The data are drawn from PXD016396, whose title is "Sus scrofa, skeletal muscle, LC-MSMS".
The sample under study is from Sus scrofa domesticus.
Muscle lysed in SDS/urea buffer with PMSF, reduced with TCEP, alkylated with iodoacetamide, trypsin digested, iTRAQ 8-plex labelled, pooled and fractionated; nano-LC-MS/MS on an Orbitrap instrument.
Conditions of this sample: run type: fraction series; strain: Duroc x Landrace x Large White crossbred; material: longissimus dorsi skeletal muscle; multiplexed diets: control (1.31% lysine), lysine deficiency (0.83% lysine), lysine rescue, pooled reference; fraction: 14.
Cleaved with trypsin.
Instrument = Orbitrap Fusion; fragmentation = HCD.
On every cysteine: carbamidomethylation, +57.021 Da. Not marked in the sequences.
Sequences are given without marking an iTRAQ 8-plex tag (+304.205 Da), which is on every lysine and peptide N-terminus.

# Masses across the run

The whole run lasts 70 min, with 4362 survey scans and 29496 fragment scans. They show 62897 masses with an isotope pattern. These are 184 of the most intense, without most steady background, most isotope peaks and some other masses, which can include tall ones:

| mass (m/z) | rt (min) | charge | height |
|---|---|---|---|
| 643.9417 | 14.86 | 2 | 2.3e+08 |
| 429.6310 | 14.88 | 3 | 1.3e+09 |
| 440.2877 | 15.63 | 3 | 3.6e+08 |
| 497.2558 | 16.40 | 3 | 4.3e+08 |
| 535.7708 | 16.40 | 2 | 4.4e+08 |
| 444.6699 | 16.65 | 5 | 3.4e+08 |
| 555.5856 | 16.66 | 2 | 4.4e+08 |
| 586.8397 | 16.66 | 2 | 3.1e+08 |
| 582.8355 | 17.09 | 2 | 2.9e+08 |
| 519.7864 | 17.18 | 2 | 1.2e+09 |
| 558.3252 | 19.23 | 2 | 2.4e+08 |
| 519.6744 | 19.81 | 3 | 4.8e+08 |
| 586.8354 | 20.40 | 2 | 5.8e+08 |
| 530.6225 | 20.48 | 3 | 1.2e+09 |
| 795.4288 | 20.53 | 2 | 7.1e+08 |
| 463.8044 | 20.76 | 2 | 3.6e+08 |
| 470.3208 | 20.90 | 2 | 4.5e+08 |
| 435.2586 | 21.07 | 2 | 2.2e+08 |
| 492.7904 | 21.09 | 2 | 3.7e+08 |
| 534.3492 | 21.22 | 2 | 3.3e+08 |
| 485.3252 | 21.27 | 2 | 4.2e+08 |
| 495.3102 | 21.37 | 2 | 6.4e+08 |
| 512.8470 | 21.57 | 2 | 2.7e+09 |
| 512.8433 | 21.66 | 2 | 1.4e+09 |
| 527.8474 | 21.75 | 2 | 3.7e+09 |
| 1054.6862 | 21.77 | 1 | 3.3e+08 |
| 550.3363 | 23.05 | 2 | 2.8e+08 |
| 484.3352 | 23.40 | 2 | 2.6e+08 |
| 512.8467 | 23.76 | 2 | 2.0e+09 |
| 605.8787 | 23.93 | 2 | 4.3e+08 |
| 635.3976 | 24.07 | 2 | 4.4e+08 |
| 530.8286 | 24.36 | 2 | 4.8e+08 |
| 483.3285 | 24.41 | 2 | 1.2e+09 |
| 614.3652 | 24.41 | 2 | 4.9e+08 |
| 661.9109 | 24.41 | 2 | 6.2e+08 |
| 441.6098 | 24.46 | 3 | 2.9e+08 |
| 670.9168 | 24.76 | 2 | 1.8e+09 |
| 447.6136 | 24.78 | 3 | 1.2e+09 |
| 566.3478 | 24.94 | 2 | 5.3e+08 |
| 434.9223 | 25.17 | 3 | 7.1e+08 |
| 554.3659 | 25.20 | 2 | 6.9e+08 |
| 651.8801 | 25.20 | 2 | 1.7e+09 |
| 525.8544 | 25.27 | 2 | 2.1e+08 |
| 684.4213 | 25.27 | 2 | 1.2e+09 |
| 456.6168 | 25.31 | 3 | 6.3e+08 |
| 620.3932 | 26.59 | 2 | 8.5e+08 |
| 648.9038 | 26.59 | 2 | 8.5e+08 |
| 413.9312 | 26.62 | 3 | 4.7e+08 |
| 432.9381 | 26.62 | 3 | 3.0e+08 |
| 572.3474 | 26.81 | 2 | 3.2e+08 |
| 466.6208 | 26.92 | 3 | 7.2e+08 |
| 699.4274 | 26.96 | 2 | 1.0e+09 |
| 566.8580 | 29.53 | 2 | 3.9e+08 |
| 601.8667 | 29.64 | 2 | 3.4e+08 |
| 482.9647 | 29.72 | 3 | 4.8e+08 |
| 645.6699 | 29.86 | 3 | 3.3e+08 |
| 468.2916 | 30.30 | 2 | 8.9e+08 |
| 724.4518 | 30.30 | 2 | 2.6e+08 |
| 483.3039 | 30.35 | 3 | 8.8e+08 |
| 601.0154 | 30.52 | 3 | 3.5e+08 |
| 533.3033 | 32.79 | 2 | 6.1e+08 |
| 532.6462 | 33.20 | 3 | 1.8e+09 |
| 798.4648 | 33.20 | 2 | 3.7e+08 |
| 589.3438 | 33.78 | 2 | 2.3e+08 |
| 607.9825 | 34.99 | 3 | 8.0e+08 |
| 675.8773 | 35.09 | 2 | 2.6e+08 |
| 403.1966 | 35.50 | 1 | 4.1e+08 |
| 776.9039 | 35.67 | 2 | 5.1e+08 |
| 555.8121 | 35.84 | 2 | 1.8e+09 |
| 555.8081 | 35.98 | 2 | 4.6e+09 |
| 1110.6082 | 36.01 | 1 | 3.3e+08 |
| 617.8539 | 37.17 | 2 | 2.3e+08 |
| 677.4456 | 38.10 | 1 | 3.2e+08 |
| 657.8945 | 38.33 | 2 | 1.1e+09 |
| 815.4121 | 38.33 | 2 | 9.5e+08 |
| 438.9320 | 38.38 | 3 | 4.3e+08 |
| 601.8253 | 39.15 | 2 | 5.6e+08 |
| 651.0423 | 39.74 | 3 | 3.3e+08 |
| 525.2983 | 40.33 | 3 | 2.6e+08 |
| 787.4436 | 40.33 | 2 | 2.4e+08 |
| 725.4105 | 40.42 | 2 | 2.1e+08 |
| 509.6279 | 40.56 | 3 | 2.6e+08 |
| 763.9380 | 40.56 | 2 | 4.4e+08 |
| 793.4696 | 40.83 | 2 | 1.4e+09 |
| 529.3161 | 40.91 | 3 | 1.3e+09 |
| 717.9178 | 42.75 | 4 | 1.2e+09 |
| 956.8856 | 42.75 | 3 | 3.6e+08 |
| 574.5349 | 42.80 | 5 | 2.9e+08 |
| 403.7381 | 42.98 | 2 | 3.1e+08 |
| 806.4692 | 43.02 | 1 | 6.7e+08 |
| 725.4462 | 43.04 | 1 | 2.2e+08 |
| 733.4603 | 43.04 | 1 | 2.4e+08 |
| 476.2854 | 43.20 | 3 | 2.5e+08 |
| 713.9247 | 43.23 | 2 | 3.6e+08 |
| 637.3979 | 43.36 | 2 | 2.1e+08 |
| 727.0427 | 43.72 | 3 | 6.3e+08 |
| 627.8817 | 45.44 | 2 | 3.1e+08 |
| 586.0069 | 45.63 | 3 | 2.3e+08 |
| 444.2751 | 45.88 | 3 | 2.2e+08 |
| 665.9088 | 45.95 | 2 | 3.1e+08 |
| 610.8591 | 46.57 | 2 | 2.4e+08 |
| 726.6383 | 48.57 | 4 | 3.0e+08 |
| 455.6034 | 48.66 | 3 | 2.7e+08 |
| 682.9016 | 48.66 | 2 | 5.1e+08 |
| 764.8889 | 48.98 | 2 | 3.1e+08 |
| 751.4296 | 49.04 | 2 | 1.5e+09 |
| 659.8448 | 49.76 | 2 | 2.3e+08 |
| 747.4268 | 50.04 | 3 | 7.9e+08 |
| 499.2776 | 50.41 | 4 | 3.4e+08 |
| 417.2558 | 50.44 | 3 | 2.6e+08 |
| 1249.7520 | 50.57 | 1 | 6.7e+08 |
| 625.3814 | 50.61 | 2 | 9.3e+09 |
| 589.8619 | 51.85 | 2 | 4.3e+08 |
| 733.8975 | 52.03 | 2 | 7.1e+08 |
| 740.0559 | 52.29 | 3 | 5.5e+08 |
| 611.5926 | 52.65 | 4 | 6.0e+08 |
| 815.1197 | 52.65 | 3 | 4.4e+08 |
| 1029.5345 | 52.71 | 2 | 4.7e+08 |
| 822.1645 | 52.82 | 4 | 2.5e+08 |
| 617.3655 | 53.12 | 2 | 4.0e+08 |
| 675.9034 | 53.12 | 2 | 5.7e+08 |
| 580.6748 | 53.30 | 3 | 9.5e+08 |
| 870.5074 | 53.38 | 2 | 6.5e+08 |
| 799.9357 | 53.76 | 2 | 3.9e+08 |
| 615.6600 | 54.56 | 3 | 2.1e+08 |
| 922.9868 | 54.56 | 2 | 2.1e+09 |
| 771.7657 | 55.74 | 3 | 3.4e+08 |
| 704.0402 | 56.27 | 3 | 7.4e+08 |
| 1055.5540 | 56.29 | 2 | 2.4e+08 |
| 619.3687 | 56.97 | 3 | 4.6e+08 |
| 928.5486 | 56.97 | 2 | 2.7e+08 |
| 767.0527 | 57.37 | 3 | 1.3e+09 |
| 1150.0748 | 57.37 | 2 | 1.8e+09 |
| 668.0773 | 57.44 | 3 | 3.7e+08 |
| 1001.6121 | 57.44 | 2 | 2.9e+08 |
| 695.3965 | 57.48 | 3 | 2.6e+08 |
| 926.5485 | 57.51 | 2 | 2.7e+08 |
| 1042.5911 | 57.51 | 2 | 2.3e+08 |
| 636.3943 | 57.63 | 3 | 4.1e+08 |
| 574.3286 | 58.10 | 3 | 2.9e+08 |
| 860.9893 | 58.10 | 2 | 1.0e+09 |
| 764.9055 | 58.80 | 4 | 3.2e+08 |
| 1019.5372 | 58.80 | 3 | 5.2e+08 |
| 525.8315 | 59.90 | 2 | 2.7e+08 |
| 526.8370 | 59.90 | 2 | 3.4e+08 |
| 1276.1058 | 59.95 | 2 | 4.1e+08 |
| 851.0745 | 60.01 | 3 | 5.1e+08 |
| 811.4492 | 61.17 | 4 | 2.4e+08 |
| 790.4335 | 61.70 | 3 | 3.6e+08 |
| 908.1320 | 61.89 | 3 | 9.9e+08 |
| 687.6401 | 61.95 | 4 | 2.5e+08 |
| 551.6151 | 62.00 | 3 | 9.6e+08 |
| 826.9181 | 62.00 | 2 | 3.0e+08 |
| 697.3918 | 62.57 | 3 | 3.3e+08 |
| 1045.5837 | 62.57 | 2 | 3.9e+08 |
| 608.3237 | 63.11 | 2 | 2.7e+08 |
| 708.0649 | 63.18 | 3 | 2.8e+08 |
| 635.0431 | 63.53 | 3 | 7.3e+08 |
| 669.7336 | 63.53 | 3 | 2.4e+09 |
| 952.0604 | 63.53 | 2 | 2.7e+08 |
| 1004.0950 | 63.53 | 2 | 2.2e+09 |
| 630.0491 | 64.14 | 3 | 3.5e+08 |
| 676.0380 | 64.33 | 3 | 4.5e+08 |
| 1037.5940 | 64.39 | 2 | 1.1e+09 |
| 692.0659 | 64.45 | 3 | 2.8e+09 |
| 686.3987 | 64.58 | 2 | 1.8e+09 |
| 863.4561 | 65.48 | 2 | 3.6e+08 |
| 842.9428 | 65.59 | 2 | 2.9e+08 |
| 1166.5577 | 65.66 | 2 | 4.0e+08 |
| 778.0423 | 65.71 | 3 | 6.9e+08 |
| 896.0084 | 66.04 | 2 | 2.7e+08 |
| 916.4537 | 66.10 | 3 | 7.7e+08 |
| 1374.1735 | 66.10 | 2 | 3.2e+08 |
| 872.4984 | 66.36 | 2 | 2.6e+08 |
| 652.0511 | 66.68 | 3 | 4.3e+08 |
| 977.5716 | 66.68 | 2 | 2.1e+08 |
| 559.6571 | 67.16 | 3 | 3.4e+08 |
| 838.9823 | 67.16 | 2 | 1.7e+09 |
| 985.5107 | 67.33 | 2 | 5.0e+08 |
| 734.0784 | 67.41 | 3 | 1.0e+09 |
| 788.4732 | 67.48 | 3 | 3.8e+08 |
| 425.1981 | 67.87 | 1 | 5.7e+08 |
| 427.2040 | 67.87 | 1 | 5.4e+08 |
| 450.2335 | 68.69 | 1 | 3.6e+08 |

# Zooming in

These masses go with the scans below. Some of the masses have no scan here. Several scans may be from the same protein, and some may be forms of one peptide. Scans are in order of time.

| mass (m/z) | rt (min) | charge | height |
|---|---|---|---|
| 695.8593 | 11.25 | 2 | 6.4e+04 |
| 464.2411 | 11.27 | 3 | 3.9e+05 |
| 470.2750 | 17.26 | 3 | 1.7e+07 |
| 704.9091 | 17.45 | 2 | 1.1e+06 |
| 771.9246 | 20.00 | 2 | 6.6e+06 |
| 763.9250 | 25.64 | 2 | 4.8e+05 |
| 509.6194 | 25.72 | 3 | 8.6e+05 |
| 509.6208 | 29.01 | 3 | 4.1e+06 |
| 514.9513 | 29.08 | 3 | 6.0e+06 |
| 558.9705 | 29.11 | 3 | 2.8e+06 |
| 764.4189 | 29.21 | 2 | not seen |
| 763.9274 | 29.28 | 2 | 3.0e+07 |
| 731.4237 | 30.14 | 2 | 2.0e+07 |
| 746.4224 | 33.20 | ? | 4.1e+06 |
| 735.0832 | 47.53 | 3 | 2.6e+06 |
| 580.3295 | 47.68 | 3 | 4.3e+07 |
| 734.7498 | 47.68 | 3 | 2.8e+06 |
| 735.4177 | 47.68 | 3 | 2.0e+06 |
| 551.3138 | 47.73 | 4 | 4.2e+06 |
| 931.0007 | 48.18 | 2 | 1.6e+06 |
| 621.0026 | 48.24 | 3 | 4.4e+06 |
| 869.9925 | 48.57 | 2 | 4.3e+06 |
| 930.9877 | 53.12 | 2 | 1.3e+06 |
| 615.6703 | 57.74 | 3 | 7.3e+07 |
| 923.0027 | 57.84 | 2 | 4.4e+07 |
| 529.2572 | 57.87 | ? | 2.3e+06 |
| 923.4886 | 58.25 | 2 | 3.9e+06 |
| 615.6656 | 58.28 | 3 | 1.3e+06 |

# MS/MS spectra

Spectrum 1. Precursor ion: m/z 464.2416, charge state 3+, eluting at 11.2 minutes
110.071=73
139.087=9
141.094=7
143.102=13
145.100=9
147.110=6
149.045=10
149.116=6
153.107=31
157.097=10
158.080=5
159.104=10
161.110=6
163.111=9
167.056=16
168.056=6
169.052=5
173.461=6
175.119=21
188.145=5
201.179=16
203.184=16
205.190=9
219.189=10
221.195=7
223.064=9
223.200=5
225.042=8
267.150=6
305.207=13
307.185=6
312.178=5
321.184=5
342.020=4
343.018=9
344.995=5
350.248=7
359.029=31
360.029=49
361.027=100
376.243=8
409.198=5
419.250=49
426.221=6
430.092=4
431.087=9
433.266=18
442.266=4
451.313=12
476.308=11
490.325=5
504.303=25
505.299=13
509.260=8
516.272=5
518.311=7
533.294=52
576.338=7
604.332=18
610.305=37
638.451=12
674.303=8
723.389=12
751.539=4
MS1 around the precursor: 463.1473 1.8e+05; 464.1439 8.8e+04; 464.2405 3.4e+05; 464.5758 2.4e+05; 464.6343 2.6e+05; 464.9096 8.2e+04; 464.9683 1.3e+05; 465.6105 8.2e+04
Peptide call: NNAITM[+15.9949]NHR
Reliability: 0.99
Peaks accounted for:
ion	m/z
immonium H	110.07
y1	175.12
y2	312.18
y3-NH3	409.20
b1	419.25
y3	426.22
a2	505.30
y4-CH4SO	509.26
b2-NH3	516.27
b2	533.29
a3	576.34
b3	604.33
y5-CH4SO	610.31
y5	674.30
y6-CH4SO	723.39

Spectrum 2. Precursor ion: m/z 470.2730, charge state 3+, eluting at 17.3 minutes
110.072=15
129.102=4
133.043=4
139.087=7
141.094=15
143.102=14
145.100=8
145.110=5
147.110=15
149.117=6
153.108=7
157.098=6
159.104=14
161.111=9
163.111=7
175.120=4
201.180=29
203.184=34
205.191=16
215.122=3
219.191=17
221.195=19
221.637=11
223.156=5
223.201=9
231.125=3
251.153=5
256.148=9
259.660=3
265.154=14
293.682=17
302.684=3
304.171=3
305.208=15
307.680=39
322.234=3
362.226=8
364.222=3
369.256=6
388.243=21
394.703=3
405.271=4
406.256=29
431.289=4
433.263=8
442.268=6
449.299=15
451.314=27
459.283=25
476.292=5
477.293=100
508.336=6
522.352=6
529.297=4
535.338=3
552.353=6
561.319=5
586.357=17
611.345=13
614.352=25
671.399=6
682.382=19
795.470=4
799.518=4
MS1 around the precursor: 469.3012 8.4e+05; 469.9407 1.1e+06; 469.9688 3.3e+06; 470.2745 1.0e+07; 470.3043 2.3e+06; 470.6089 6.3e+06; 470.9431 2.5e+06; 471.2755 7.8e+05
Peptide call: HSMQVAK
Reliability: 0.50
Peaks accounted for:
ion	m/z
immonium H	110.07
b1(2+)	221.64
b2-H2O(2+)	256.15
b2(2+)	265.15
intact tag	305.21
b4(2+)	394.70
b1	442.27
y1	451.31
y2	522.35
b2	529.30

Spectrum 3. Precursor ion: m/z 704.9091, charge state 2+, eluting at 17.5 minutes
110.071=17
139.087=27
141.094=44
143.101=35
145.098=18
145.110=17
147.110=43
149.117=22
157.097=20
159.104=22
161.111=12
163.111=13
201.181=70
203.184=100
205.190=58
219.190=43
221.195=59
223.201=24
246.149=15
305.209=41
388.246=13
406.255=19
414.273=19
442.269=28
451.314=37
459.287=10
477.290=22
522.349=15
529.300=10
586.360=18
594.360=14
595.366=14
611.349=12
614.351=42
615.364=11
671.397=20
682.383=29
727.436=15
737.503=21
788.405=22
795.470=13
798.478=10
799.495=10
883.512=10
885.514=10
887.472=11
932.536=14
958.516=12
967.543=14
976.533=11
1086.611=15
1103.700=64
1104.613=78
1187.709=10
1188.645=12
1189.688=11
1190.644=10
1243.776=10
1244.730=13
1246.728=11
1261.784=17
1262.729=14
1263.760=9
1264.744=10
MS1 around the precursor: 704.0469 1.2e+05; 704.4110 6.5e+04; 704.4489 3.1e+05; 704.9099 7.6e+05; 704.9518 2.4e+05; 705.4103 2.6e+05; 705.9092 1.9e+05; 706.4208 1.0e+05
Peptide call: HSMQVAK
Reliability: 0.50
Peaks accounted for:
ion	m/z
immonium H	110.07
intact tag	305.21
a1	414.27
b1	442.27
y1	451.31
y2	522.35
b2	529.30
b4	788.41
b5	887.47
b6	958.52
y6	967.54

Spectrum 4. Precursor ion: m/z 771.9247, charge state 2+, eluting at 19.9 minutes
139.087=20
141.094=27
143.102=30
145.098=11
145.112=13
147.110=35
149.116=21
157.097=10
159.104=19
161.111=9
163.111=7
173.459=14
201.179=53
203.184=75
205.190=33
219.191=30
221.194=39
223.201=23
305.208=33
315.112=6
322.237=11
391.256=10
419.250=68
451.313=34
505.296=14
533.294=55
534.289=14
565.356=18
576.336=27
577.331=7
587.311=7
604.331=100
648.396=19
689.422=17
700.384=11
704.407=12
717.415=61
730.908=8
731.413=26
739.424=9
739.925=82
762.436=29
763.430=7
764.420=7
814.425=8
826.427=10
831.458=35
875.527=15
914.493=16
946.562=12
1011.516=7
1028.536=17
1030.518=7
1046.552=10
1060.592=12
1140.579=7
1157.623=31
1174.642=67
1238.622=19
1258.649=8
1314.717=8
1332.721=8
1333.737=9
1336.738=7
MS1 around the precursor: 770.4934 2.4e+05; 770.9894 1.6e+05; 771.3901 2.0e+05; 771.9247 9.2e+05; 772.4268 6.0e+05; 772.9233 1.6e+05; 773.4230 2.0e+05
Peptide call: NNAINM[+15.9949]NK
Reliability: 0.50
Could also be: NNALNM[+15.9949]NK (0.50)
Mass alone cannot separate the I and L versions.
Peaks accounted for, taking the likeliest candidate:
ion	m/z
intact tag	305.21
a1	391.26
b1	419.25
y1	451.31
a2	505.30
b2	533.29
y2	565.36
a3	576.34
b3-NH3	587.31
b3	604.33
y3-CH4SO	648.40
a4	689.42
b4-NH3	700.38
b4	717.42
precursor-CH4SO(2+)	739.93
y4-CH4SO	762.44
b5-NH3	814.43
y4	826.43
b5	831.46
b6-CH4SO	914.49
b7-CH4SO	1028.54
y7-CH4SO	1060.59

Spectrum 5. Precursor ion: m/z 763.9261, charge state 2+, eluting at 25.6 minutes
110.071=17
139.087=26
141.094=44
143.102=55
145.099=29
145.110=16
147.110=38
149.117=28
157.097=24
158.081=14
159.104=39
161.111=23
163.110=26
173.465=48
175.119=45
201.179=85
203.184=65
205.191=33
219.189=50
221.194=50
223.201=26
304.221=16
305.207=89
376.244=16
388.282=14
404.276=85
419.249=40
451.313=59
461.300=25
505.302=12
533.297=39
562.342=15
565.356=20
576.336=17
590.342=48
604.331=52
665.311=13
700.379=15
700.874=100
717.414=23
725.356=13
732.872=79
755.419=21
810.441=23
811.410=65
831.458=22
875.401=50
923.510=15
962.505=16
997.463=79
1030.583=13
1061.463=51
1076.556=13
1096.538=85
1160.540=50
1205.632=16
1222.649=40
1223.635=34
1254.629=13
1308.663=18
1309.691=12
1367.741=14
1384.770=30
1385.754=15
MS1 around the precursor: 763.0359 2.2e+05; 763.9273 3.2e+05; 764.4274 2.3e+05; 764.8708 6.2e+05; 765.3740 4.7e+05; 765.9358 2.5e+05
Peptide call: NNAINMNK
Reliability: 0.50
Could also be: NNALNMNK (0.50)
Mass alone cannot separate the I and L versions.
Peaks accounted for, taking the likeliest candidate:
ion	m/z
intact tag	305.21
b1	419.25
y1	451.31
a2	505.30
b2	533.30
y2	565.36
a3	576.34
b3	604.33
b4-NH3	700.38
b4	717.41
precursor-NH3(2+)	755.42
y4	810.44
b5	831.46
y5	923.51
b6	962.51
b7	1076.56

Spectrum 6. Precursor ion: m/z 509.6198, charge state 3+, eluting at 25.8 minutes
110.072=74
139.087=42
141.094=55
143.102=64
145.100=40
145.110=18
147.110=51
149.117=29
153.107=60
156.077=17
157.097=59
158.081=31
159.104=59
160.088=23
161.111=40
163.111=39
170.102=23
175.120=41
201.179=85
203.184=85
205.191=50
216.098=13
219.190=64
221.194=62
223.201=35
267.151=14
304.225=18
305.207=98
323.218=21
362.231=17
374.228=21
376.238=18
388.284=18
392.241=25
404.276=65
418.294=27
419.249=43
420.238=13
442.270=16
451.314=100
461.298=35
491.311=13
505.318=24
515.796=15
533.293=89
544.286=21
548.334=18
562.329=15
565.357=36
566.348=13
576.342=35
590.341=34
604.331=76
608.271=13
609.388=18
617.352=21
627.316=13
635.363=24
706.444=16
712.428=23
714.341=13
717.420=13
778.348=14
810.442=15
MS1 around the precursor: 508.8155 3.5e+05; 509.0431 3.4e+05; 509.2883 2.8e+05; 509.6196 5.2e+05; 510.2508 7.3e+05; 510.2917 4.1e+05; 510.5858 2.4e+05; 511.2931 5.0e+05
Peptide call: NNAINMNK
Reliability: 0.50
Could also be: NNALNMNK (0.50)
Mass alone cannot separate the I and L versions.
Peaks accounted for, taking the likeliest candidate:
ion	m/z
b1	419.25
y1	451.31
b2	533.29
y2-NH3	548.33
y2	565.36
a3	576.34
b3	604.33
b4	717.42
y4	810.44

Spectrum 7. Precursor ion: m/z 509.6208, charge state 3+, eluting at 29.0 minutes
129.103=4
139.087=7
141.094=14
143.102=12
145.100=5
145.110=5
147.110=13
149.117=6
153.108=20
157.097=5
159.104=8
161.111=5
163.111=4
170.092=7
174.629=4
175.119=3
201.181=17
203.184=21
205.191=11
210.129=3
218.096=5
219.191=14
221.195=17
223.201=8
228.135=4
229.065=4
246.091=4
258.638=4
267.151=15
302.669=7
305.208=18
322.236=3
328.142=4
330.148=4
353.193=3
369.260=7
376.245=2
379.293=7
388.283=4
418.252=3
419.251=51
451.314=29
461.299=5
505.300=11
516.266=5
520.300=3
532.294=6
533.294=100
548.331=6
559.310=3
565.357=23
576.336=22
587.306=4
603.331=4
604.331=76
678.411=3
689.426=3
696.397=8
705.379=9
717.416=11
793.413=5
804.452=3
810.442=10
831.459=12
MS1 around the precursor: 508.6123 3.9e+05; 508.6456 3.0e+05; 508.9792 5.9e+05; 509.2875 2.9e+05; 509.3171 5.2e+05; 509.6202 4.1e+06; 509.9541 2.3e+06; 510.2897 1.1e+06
Peptide call: NNAINMNK
Reliability: 0.50
Could also be: NNALNMNK (0.50)
Mass alone cannot separate the I and L versions.
Peaks accounted for, taking the likeliest candidate:
ion	m/z
internal NM-CO	218.10
internal IN	228.14
internal NM	246.09
intact tag	305.21
b1	419.25
y1	451.31
a2	505.30
b2-NH3	516.27
b2	533.29
y2-NH3	548.33
y2	565.36
a3	576.34
b3-NH3	587.31
b3	604.33
y3	696.40
b4	717.42
y4-NH3	793.41
y4	810.44
b5	831.46

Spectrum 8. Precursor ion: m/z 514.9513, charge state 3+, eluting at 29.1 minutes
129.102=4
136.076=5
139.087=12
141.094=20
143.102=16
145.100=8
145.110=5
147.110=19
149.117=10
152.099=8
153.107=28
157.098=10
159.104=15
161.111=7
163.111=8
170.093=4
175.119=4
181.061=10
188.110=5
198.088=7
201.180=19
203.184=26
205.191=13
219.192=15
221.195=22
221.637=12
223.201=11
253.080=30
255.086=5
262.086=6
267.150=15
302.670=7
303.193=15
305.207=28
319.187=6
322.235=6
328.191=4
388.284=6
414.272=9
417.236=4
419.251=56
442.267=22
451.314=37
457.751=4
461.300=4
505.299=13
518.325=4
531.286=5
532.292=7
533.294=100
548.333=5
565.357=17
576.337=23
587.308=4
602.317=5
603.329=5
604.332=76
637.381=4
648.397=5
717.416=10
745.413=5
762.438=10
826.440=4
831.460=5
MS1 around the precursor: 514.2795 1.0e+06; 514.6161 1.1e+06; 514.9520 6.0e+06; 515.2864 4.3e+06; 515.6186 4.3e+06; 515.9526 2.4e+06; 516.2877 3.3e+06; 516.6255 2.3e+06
Peptide call: NNAINM[+15.9949]NK
Reliability: 0.50
Could also be: NNALNM[+15.9949]NK (0.50)
Mass alone cannot separate the I and L versions.
Peaks accounted for, taking the likeliest candidate:
ion	m/z
b1	419.25
y1	451.31
a2	505.30
b2	533.29
y2-NH3	548.33
y2	565.36
a3	576.34
b3-NH3	587.31
b3	604.33
y3-CH4SO	648.40
b4	717.42
y4-CH4SO	762.44
y4	826.44
b5	831.46

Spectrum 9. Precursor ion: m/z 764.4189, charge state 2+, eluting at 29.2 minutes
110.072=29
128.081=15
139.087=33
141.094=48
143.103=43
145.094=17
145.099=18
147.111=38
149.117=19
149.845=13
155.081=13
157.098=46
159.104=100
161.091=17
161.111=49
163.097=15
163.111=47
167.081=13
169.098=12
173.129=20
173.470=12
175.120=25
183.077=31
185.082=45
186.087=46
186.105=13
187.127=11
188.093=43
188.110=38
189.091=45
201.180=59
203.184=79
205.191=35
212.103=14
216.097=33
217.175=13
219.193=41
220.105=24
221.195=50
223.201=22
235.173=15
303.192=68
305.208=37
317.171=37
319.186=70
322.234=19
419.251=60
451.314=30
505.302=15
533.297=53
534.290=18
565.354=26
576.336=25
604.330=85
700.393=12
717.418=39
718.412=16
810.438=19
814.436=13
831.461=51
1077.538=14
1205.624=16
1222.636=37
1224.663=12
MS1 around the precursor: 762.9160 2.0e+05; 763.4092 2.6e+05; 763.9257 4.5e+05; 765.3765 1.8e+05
Peptide call: NNAINMNK via the M+1 peak
Reliability: 0.35
Peaks accounted for:
ion	m/z
intact tag	305.21
b1	419.25
y1	451.31
a2	505.30
b2	533.30
y2	565.35
a3	576.34
b3	604.33
b4-NH3	700.39
b4	717.42
y4	810.44
b5-NH3	814.44
b5	831.46

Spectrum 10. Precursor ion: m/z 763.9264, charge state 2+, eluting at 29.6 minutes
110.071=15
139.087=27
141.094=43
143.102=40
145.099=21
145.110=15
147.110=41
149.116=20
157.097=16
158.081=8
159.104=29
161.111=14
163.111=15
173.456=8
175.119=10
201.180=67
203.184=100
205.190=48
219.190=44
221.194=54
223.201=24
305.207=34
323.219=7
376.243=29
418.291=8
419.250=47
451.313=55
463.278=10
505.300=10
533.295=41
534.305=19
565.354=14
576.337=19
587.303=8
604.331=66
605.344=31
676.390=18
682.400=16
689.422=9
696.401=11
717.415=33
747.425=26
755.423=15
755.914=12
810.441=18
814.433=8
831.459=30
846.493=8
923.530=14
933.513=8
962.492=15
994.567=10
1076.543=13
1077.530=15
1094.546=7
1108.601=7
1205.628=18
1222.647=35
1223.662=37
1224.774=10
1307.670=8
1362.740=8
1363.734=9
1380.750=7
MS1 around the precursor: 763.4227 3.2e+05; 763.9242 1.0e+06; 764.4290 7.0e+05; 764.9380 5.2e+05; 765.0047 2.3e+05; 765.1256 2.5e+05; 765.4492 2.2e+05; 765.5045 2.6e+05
Peptide call: NNAINMNK
Reliability: 0.50
Could also be: NNALNMNK (0.50)
Mass alone cannot separate the I and L versions.
Peaks accounted for, taking the likeliest candidate:
ion	m/z
b1	419.25
y1	451.31
a2	505.30
b2	533.30
y2	565.35
a3	576.34
b3-NH3	587.30
b3	604.33
a4	689.42
y3	696.40
b4	717.42
precursor-NH3(2+)	755.42
y4	810.44
b5-NH3	814.43
b5	831.46
y5	923.53
b6	962.49
y6	994.57
b7	1076.54
y7	1108.60

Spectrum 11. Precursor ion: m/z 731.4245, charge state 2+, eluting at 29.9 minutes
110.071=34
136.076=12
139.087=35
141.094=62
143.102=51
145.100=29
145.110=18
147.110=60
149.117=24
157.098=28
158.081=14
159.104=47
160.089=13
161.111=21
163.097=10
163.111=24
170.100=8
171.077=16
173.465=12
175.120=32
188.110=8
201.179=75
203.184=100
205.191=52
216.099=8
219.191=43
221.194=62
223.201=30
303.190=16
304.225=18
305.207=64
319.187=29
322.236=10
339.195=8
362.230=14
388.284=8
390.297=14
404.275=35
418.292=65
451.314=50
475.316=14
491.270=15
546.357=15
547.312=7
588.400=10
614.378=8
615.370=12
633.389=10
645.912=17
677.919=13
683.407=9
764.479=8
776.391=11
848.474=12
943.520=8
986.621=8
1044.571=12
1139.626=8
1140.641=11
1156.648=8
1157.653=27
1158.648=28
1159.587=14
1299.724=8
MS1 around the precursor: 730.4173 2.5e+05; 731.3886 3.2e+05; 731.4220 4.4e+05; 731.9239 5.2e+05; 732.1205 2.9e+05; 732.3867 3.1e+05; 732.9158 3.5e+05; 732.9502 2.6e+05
Peptide call: ITNTNYK
Reliability: 0.65
Peaks accounted for:
ion	m/z
immonium Y	136.08
a1	390.30
b1	418.29
y1	451.31
y2	614.38
b3-H2O	615.37
b3	633.39
b5	848.47
y5	943.52
y6	1044.57

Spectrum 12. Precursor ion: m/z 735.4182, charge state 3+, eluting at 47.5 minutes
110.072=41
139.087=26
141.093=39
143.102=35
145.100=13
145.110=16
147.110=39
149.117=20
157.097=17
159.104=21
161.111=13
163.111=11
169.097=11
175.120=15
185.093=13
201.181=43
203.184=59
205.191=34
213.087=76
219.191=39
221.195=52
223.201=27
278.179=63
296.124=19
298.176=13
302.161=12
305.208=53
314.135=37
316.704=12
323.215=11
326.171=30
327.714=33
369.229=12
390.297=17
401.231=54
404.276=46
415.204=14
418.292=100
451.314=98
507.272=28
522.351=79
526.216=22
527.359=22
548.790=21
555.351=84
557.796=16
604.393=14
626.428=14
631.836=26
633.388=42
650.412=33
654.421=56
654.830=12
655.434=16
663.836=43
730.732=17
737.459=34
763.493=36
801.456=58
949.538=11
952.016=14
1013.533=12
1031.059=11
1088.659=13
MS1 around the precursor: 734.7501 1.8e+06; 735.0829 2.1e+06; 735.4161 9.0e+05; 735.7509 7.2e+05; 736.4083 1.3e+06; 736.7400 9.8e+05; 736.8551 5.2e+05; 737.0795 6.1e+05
Peptide call: IHVM[+15.9949]PDTPDILQAK via the M+2 peak
Reliability: 0.99
Peaks accounted for:
ion	m/z
immonium H	110.07
internal PD	213.09
b2(2+)	278.18
internal PDT-H2O	296.12
internal PDT	314.14
internal PDI	326.17
b3(2+)	327.71
a1	390.30
b4(2+)	401.23
b1	418.29
y1	451.31
b6(2+)	507.27
y2	522.35
a2	527.36
b7-H2O(2+)	548.79
b2	555.35
b7(2+)	557.80
a3	626.43
y3-NH3	633.39
y3	650.41
b3	654.42
b9-H2O(2+)	654.83
b9(2+)	663.84
b4-CH4SO	737.46
y4	763.49
b4	801.46
b6-CH4SO	949.54
b6	1013.53
y7	1088.66

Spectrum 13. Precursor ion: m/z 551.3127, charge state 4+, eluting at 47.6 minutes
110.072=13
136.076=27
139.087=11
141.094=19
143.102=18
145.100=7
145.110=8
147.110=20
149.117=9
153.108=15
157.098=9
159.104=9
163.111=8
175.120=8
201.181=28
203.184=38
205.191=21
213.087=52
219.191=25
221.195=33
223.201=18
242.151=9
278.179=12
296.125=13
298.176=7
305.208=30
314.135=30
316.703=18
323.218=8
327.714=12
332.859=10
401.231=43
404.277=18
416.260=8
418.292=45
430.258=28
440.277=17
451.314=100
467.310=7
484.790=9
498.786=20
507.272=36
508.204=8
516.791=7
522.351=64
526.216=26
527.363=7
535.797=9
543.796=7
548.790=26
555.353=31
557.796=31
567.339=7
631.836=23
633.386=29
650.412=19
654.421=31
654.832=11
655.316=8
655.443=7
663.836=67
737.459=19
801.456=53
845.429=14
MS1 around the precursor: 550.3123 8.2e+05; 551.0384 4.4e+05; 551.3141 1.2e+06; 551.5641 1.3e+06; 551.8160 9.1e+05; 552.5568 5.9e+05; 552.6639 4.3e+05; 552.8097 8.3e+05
Peptide call: IHVM[+15.9949]PDTPDILQAK
Reliability: 0.99
Peaks accounted for:
ion	m/z
immonium H	110.07
internal PD	213.09
internal LQ	242.15
b2(2+)	278.18
internal PDT-H2O	296.13
internal PDT	314.14
b3(2+)	327.71
b4(2+)	401.23
b1	418.29
y1	451.31
b6(2+)	507.27
y2	522.35
internal PDTPD	526.22
a2	527.36
b7-H2O(2+)	548.79
b2	555.35
b7(2+)	557.80
y3-NH3	633.39
y3	650.41
b3	654.42
b9-H2O(2+)	654.83
b9(2+)	663.84
b4-CH4SO	737.46
b4	801.46

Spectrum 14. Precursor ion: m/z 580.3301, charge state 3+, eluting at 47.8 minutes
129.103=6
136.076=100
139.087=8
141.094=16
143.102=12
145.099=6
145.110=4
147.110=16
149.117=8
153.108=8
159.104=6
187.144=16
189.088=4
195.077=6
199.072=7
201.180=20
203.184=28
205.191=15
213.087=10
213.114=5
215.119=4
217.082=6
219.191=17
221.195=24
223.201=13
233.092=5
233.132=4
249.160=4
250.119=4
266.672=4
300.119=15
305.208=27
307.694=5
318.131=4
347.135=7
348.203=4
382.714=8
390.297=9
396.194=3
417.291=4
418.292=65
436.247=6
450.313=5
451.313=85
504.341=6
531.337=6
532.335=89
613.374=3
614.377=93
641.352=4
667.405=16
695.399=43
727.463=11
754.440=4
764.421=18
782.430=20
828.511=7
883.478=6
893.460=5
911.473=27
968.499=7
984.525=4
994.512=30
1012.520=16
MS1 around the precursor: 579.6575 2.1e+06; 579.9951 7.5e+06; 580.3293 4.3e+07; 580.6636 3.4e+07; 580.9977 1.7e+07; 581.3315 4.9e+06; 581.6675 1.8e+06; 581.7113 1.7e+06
Peptide call: LNYSETLYK
Reliability: 0.50
Could also be: INYSETLYK (0.50)
Mass alone cannot separate the I and L versions.
Peaks accounted for, taking the likeliest candidate:
ion	m/z
immonium Y	136.08
internal SE-CO	189.09
internal SE-H2O	199.07
internal SE	217.08
internal SET-H2O	300.12
y2(2+)	307.69
internal SET	318.13
a1	390.30
b1	418.29
y1	451.31
a2	504.34
b2	532.34
y2	614.38
a3	667.41
b3	695.40
y3	727.46
a4	754.44
b4-H2O	764.42
b4	782.43
y4	828.51
a5	883.48
b5-H2O	893.46
b5	911.47
a6	984.53
b6-H2O	994.51
b6	1012.52

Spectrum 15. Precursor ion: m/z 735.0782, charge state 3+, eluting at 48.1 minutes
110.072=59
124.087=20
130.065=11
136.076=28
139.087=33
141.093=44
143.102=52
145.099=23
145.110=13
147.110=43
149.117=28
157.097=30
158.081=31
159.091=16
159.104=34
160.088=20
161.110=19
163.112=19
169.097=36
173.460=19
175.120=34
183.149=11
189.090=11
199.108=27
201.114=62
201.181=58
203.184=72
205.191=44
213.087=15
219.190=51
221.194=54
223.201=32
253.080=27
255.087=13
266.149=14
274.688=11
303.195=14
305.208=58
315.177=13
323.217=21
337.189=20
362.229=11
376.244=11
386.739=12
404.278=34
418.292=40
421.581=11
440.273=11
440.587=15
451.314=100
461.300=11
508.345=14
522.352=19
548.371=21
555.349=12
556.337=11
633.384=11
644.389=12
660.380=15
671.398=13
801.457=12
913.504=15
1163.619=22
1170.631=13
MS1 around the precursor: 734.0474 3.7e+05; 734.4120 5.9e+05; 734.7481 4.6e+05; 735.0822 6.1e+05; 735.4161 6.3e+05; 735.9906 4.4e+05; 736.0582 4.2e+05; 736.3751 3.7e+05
Peptide call: IHVM[+15.9949]PDTPDILQAK via the M+1 peak
Reliability: 0.20
Could also be: IHVM[+15.9949]PDTPDILQ[+0.9840]AK (0.15)
The extra dalton could be deamidation or an isotope peak.
Peaks accounted for, taking the likeliest candidate:
ion	m/z
immonium H	110.07
intact tag	305.21
b1	418.29
y1	451.31
y2	522.35
b2	555.35
y3-NH3	633.38
b4	801.46

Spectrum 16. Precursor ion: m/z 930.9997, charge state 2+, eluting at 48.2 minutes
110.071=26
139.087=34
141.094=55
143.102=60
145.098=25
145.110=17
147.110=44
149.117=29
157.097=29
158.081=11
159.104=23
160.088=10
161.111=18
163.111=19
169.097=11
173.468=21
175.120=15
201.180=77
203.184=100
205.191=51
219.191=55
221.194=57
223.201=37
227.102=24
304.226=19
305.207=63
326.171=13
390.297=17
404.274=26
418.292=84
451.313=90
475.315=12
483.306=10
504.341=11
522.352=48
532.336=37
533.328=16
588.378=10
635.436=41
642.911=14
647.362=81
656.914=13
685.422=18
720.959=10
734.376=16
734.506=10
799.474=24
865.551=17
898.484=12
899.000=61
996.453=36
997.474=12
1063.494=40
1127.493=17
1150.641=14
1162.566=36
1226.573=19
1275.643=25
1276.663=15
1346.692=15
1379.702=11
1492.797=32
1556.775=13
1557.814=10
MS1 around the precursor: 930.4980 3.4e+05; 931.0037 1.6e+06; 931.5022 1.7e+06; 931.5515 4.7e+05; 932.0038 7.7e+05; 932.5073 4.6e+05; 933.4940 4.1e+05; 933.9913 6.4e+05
Peptide call: LNDSM[+15.9949]DMVLAK
Reliability: 0.99
Peaks accounted for:
ion	m/z
a1	390.30
b1	418.29
y1	451.31
a2	504.34
y2	522.35
b2	532.34
y3	635.44
b3	647.36
y4	734.51
y5	865.55
precursor-CH4SO(2+)	899.00
b6	996.45
b7-CH4SO	1063.49
b7	1127.49
y8-CH4SO	1150.64
b8-CH4SO	1162.57
b8	1226.57
b9-CH4SO	1275.64
b10-CH4SO	1346.69
y10-CH4SO	1379.70

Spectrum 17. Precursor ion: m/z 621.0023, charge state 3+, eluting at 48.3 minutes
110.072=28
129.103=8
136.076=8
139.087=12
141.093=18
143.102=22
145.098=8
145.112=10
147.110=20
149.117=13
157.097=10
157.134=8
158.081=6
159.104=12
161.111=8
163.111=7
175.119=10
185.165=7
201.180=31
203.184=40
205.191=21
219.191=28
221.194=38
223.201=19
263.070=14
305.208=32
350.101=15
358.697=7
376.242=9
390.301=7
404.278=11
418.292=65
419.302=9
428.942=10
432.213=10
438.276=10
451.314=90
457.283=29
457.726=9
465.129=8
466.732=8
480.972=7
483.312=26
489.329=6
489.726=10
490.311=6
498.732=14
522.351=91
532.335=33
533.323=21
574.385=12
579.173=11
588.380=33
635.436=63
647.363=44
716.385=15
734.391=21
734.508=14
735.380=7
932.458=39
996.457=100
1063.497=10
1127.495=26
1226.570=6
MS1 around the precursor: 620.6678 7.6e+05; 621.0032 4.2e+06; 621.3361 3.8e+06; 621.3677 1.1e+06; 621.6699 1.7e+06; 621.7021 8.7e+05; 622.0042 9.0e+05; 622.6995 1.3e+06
Same neutral mass as scan 16, at another charge and at about the same time. The peaks in common include that scan's b3, b6, b7, b8, y1, y2, y3 and y4.
Peptide call: LNDSM[+15.9949]DMVLAK
Reliability: 0.99
Peaks accounted for:
ion	m/z
internal M[+15.9949]D	263.07
internal DSM[+15.9949]	350.10
a1	390.30
b1	418.29
y1	451.31
internal DSM[+15.9949]D	465.13
y2	522.35
b2	532.34
y3	635.44
b3	647.36
b4-H2O	716.39
b4	734.39
y4	734.51
b6-CH4SO	932.46
b6	996.46
b7-CH4SO	1063.50
b7	1127.50
b8	1226.57

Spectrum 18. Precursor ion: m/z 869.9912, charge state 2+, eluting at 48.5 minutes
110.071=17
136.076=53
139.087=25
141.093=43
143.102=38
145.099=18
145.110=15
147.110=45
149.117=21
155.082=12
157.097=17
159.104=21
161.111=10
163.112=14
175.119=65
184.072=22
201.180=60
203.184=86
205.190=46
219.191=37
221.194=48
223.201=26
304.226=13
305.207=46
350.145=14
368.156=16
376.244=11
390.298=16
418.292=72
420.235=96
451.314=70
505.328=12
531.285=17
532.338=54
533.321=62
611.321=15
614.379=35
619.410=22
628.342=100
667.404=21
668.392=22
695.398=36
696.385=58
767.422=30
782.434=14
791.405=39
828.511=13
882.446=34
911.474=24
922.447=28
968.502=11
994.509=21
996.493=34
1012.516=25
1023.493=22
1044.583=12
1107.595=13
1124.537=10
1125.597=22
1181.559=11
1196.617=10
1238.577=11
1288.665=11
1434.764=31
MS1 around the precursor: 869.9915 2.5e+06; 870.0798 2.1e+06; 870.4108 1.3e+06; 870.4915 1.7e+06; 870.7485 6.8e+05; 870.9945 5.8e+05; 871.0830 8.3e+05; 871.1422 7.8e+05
Peptide call: LNYSETLYK
Reliability: 0.50
Could also be: INYSETLYK (0.50)
Mass alone cannot separate the I and L versions.
Peaks accounted for, taking the likeliest candidate:
ion	m/z
immonium Y	136.08
a1	390.30
b1	418.29
y1	451.31
b2	532.34
y2	614.38
a3	667.40
b3	695.40
b4	782.43
y4	828.51
b5	911.47
b6-H2O	994.51
b6	1012.52
y6	1044.58
b7-H2O	1107.60
b7	1125.60
b8	1288.67

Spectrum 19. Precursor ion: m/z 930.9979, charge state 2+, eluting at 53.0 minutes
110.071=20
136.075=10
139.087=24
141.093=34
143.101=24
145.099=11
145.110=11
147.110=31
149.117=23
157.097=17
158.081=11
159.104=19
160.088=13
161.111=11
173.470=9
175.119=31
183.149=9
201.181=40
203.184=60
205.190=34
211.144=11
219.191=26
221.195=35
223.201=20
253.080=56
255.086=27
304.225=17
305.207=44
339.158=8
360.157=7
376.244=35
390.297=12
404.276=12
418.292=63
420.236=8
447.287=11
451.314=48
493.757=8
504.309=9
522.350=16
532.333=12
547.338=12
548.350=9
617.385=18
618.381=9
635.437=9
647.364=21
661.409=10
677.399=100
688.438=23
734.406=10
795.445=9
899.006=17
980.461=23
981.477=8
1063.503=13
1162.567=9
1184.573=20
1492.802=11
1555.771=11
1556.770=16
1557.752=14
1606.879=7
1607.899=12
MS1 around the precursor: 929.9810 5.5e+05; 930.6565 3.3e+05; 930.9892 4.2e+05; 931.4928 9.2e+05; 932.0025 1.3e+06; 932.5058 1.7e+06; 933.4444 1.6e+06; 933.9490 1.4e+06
The same precursor as scan 16, but 5 min later. A modification may sit on another residue here, which would move the fragments between the two sites. Shared peaks include that scan's b1, b2, b3, y1, y2 and y3.
Peptide call: LNDSMDM[+15.9949]VLAK
Reliability: 0.98
Peaks accounted for:
ion	m/z
a1	390.30
b1	418.29
y1	451.31
y2	522.35
b2	532.33
y3	635.44
b3	647.36
b4	734.41
b6	980.46
b8-CH4SO	1162.57

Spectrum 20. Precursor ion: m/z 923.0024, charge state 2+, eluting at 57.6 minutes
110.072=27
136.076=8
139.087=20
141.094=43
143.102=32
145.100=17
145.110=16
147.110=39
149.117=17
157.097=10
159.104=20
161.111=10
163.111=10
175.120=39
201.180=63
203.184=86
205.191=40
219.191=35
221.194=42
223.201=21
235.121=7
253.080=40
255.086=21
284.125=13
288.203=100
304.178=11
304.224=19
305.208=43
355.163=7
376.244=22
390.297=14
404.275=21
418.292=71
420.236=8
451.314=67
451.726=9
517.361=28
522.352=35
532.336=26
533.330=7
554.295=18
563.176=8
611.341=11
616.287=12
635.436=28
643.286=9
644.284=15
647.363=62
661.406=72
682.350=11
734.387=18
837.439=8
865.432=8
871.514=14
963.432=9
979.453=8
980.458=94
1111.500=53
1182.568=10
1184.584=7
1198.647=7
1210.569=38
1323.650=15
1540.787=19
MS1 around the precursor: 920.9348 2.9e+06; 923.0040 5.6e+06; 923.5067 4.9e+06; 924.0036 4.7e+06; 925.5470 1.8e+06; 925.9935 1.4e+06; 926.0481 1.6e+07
Relative to scan 19, the neutral mass is about 15.99 Da lighter. Shared peaks include scan 19's b1, b2, b3, b6, y1, y2 and y3.
Peptide call: LNDSMDMVLAK
Reliability: 0.99
Peaks accounted for:
ion	m/z
intact tag	305.21
a1	390.30
b1	418.29
y1	451.31
y2	522.35
b2	532.34
y3	635.44
b3	647.36
b4	734.39
a5	837.44
b5	865.43
b6-NH3	963.43
b6	980.46
b7	1111.50
a8	1182.57
y8	1198.65
b8	1210.57
b9	1323.65

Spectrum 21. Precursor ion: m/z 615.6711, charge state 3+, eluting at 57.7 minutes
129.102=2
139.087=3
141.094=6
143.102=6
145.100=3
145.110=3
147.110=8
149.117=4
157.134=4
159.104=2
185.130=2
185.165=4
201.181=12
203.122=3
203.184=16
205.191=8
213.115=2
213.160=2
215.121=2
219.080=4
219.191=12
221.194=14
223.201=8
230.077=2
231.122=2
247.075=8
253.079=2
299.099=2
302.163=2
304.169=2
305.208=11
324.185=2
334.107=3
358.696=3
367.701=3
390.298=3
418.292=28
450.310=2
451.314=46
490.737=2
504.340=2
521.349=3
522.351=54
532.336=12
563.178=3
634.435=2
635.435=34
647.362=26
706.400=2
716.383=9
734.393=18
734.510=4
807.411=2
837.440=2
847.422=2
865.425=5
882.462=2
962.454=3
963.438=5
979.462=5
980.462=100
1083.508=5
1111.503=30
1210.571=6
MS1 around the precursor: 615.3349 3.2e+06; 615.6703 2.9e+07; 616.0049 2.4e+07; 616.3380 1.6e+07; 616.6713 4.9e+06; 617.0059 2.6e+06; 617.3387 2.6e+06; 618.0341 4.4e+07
The same neutral mass as scan 20, in a different charge state and at about the same time. Shared peaks include that scan's b4, b5, b6, b7, b8, y1, y2 and y3.
Peptide call: LNDSMDMVLAK
Reliability: 0.99
Peaks accounted for:
ion	m/z
internal VL-CO	185.17
internal VL	213.16
internal SM	219.08
internal ND	230.08
internal MD	247.08
internal DSM	334.11
a1	390.30
b1	418.29
y1	451.31
a2	504.34
y2	522.35
b2	532.34
y3	635.44
b3	647.36
a4	706.40
b4-H2O	716.38
b4	734.39
y4	734.51
a5	837.44
b5-H2O	847.42
b5	865.43
b6-H2O	962.45
b6-NH3	963.44
b6	980.46
a7	1083.51
b7	1111.50
b8	1210.57

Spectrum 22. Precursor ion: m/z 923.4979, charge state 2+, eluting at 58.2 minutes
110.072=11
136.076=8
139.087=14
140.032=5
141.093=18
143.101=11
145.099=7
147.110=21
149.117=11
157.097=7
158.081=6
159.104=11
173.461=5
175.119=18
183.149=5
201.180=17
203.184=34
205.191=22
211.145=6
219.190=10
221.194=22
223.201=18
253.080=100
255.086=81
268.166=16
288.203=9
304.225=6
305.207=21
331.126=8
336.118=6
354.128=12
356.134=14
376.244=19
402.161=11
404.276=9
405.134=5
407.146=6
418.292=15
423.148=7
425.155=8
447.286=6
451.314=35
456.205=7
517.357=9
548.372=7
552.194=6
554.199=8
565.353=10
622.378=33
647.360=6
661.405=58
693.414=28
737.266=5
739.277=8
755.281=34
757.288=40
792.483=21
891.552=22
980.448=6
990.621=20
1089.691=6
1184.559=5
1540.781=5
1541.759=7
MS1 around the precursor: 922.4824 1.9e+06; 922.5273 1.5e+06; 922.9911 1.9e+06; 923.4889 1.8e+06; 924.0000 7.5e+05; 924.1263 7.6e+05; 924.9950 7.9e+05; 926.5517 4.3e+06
Peptide call: not identified

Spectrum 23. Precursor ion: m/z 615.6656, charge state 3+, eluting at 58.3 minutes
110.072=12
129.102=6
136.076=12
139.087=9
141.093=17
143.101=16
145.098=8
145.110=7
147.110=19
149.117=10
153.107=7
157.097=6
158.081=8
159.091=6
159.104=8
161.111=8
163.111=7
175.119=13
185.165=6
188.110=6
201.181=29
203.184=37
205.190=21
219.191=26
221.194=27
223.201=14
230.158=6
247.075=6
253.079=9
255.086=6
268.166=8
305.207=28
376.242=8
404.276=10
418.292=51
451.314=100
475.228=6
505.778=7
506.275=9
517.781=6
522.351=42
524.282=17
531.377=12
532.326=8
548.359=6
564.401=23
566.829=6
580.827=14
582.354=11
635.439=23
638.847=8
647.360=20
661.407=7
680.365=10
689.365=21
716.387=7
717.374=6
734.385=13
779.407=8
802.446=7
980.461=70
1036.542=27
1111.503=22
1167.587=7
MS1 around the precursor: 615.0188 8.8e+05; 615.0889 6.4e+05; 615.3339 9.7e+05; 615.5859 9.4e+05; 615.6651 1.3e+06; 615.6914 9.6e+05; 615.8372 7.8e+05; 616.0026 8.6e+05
Same neutral mass as scan 20, at another charge. Recurring here: that scan's b2, b3, b4, b6, b7, y1, y2 and y3.
Peptide call: LNDSMDMVLAK
Reliability: 0.90
Peaks accounted for:
ion	m/z
b1	418.29
y1	451.31
y2	522.35
b2	532.33
y3	635.44
b3	647.36
b4-H2O	716.39
b4-NH3	717.37
b4	734.39
b6	980.46
b7	1111.50

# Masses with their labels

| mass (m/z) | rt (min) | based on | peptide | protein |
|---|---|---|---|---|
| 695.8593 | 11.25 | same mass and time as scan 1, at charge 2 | NNAITM[+15.9949]NHR | SH3 domain-containing protein (A0A8D1MNM1) |
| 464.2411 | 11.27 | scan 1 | NNAITM[+15.9949]NHR | SH3 domain-containing protein (A0A8D1MNM1) |
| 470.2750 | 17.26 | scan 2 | HSMQVAK (uncertain) | SH3 domain-containing protein (A0A8D1MNM1), if the peptide is right |
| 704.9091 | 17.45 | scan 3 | HSMQVAK (uncertain) | SH3 domain-containing protein (A0A8D1MNM1), if the peptide is right |
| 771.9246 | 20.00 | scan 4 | NNAINM[+15.9949]NK (I or L uncertain) | SH3 domain-containing protein (A0A8D1MNM1) |
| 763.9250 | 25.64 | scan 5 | NNAINMNK (I or L uncertain) | SH3 domain-containing protein (A0A8D1MNM1) |
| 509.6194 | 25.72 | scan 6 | NNAINMNK (I or L uncertain) | SH3 domain-containing protein (A0A8D1MNM1) |
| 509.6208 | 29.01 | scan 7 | NNAINMNK (I or L uncertain) | SH3 domain-containing protein (A0A8D1MNM1) |
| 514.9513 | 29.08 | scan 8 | NNAINM[+15.9949]NK (I or L uncertain) | SH3 domain-containing protein (A0A8D1MNM1) |
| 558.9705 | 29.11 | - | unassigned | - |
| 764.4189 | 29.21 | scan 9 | NNAINMNK via the M+1 peak (only a guess) | SH3 domain-containing protein (A0A8D1MNM1), if the peptide is right |
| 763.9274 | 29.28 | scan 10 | NNAINMNK (I or L uncertain) | SH3 domain-containing protein (A0A8D1MNM1) |
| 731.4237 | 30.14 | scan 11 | ITNTNYK (uncertain) | SH3 domain-containing protein (A0A8D1MNM1), if the peptide is right |
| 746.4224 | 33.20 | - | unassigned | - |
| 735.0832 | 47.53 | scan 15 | IHVM[+15.9949]PDTPDILQAK via the M+1 peak (only a guess) | SH3 domain-containing protein (A0A8D1MNM1), if the peptide is right |
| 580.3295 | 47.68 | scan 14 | LNYSETLYK (I or L uncertain) | SH3 domain-containing protein (A0A8D1MNM1) |
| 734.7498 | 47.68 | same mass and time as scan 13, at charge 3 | IHVM[+15.9949]PDTPDILQAK | SH3 domain-containing protein (A0A8D1MNM1) |
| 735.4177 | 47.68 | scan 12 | IHVM[+15.9949]PDTPDILQAK via the M+2 peak | SH3 domain-containing protein (A0A8D1MNM1) |
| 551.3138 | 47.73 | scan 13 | IHVM[+15.9949]PDTPDILQAK | SH3 domain-containing protein (A0A8D1MNM1) |
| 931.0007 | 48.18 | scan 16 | LNDSM[+15.9949]DMVLAK | SH3 domain-containing protein (A0A8D1MNM1) |
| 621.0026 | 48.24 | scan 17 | LNDSM[+15.9949]DMVLAK | SH3 domain-containing protein (A0A8D1MNM1) |
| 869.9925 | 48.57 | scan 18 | LNYSETLYK (I or L uncertain) | SH3 domain-containing protein (A0A8D1MNM1) |
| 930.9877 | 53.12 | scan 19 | LNDSMDM[+15.9949]VLAK | SH3 domain-containing protein (A0A8D1MNM1) |
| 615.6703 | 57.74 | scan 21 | LNDSMDMVLAK | SH3 domain-containing protein (A0A8D1MNM1) |
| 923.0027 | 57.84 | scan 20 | LNDSMDMVLAK | SH3 domain-containing protein (A0A8D1MNM1) |
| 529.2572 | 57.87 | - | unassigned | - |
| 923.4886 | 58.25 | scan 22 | unassigned | - |
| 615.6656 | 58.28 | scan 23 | LNDSMDMVLAK | SH3 domain-containing protein (A0A8D1MNM1) |

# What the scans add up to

- Scans 1, 4, 5, 6, 7, 8, 10, 12, 13, 14, 16, 17, 18, 19, 20, 21 and 23: 5 peptides of SH3 domain-containing protein (A0A8D1MNM1). These scans cover residues 2211-2221, 2243-2256, 2708-2716, 2951-2958 and 2989-2997 of its 6666 residues. Scans 2, 3, 9, 11 and 15 may belong here too.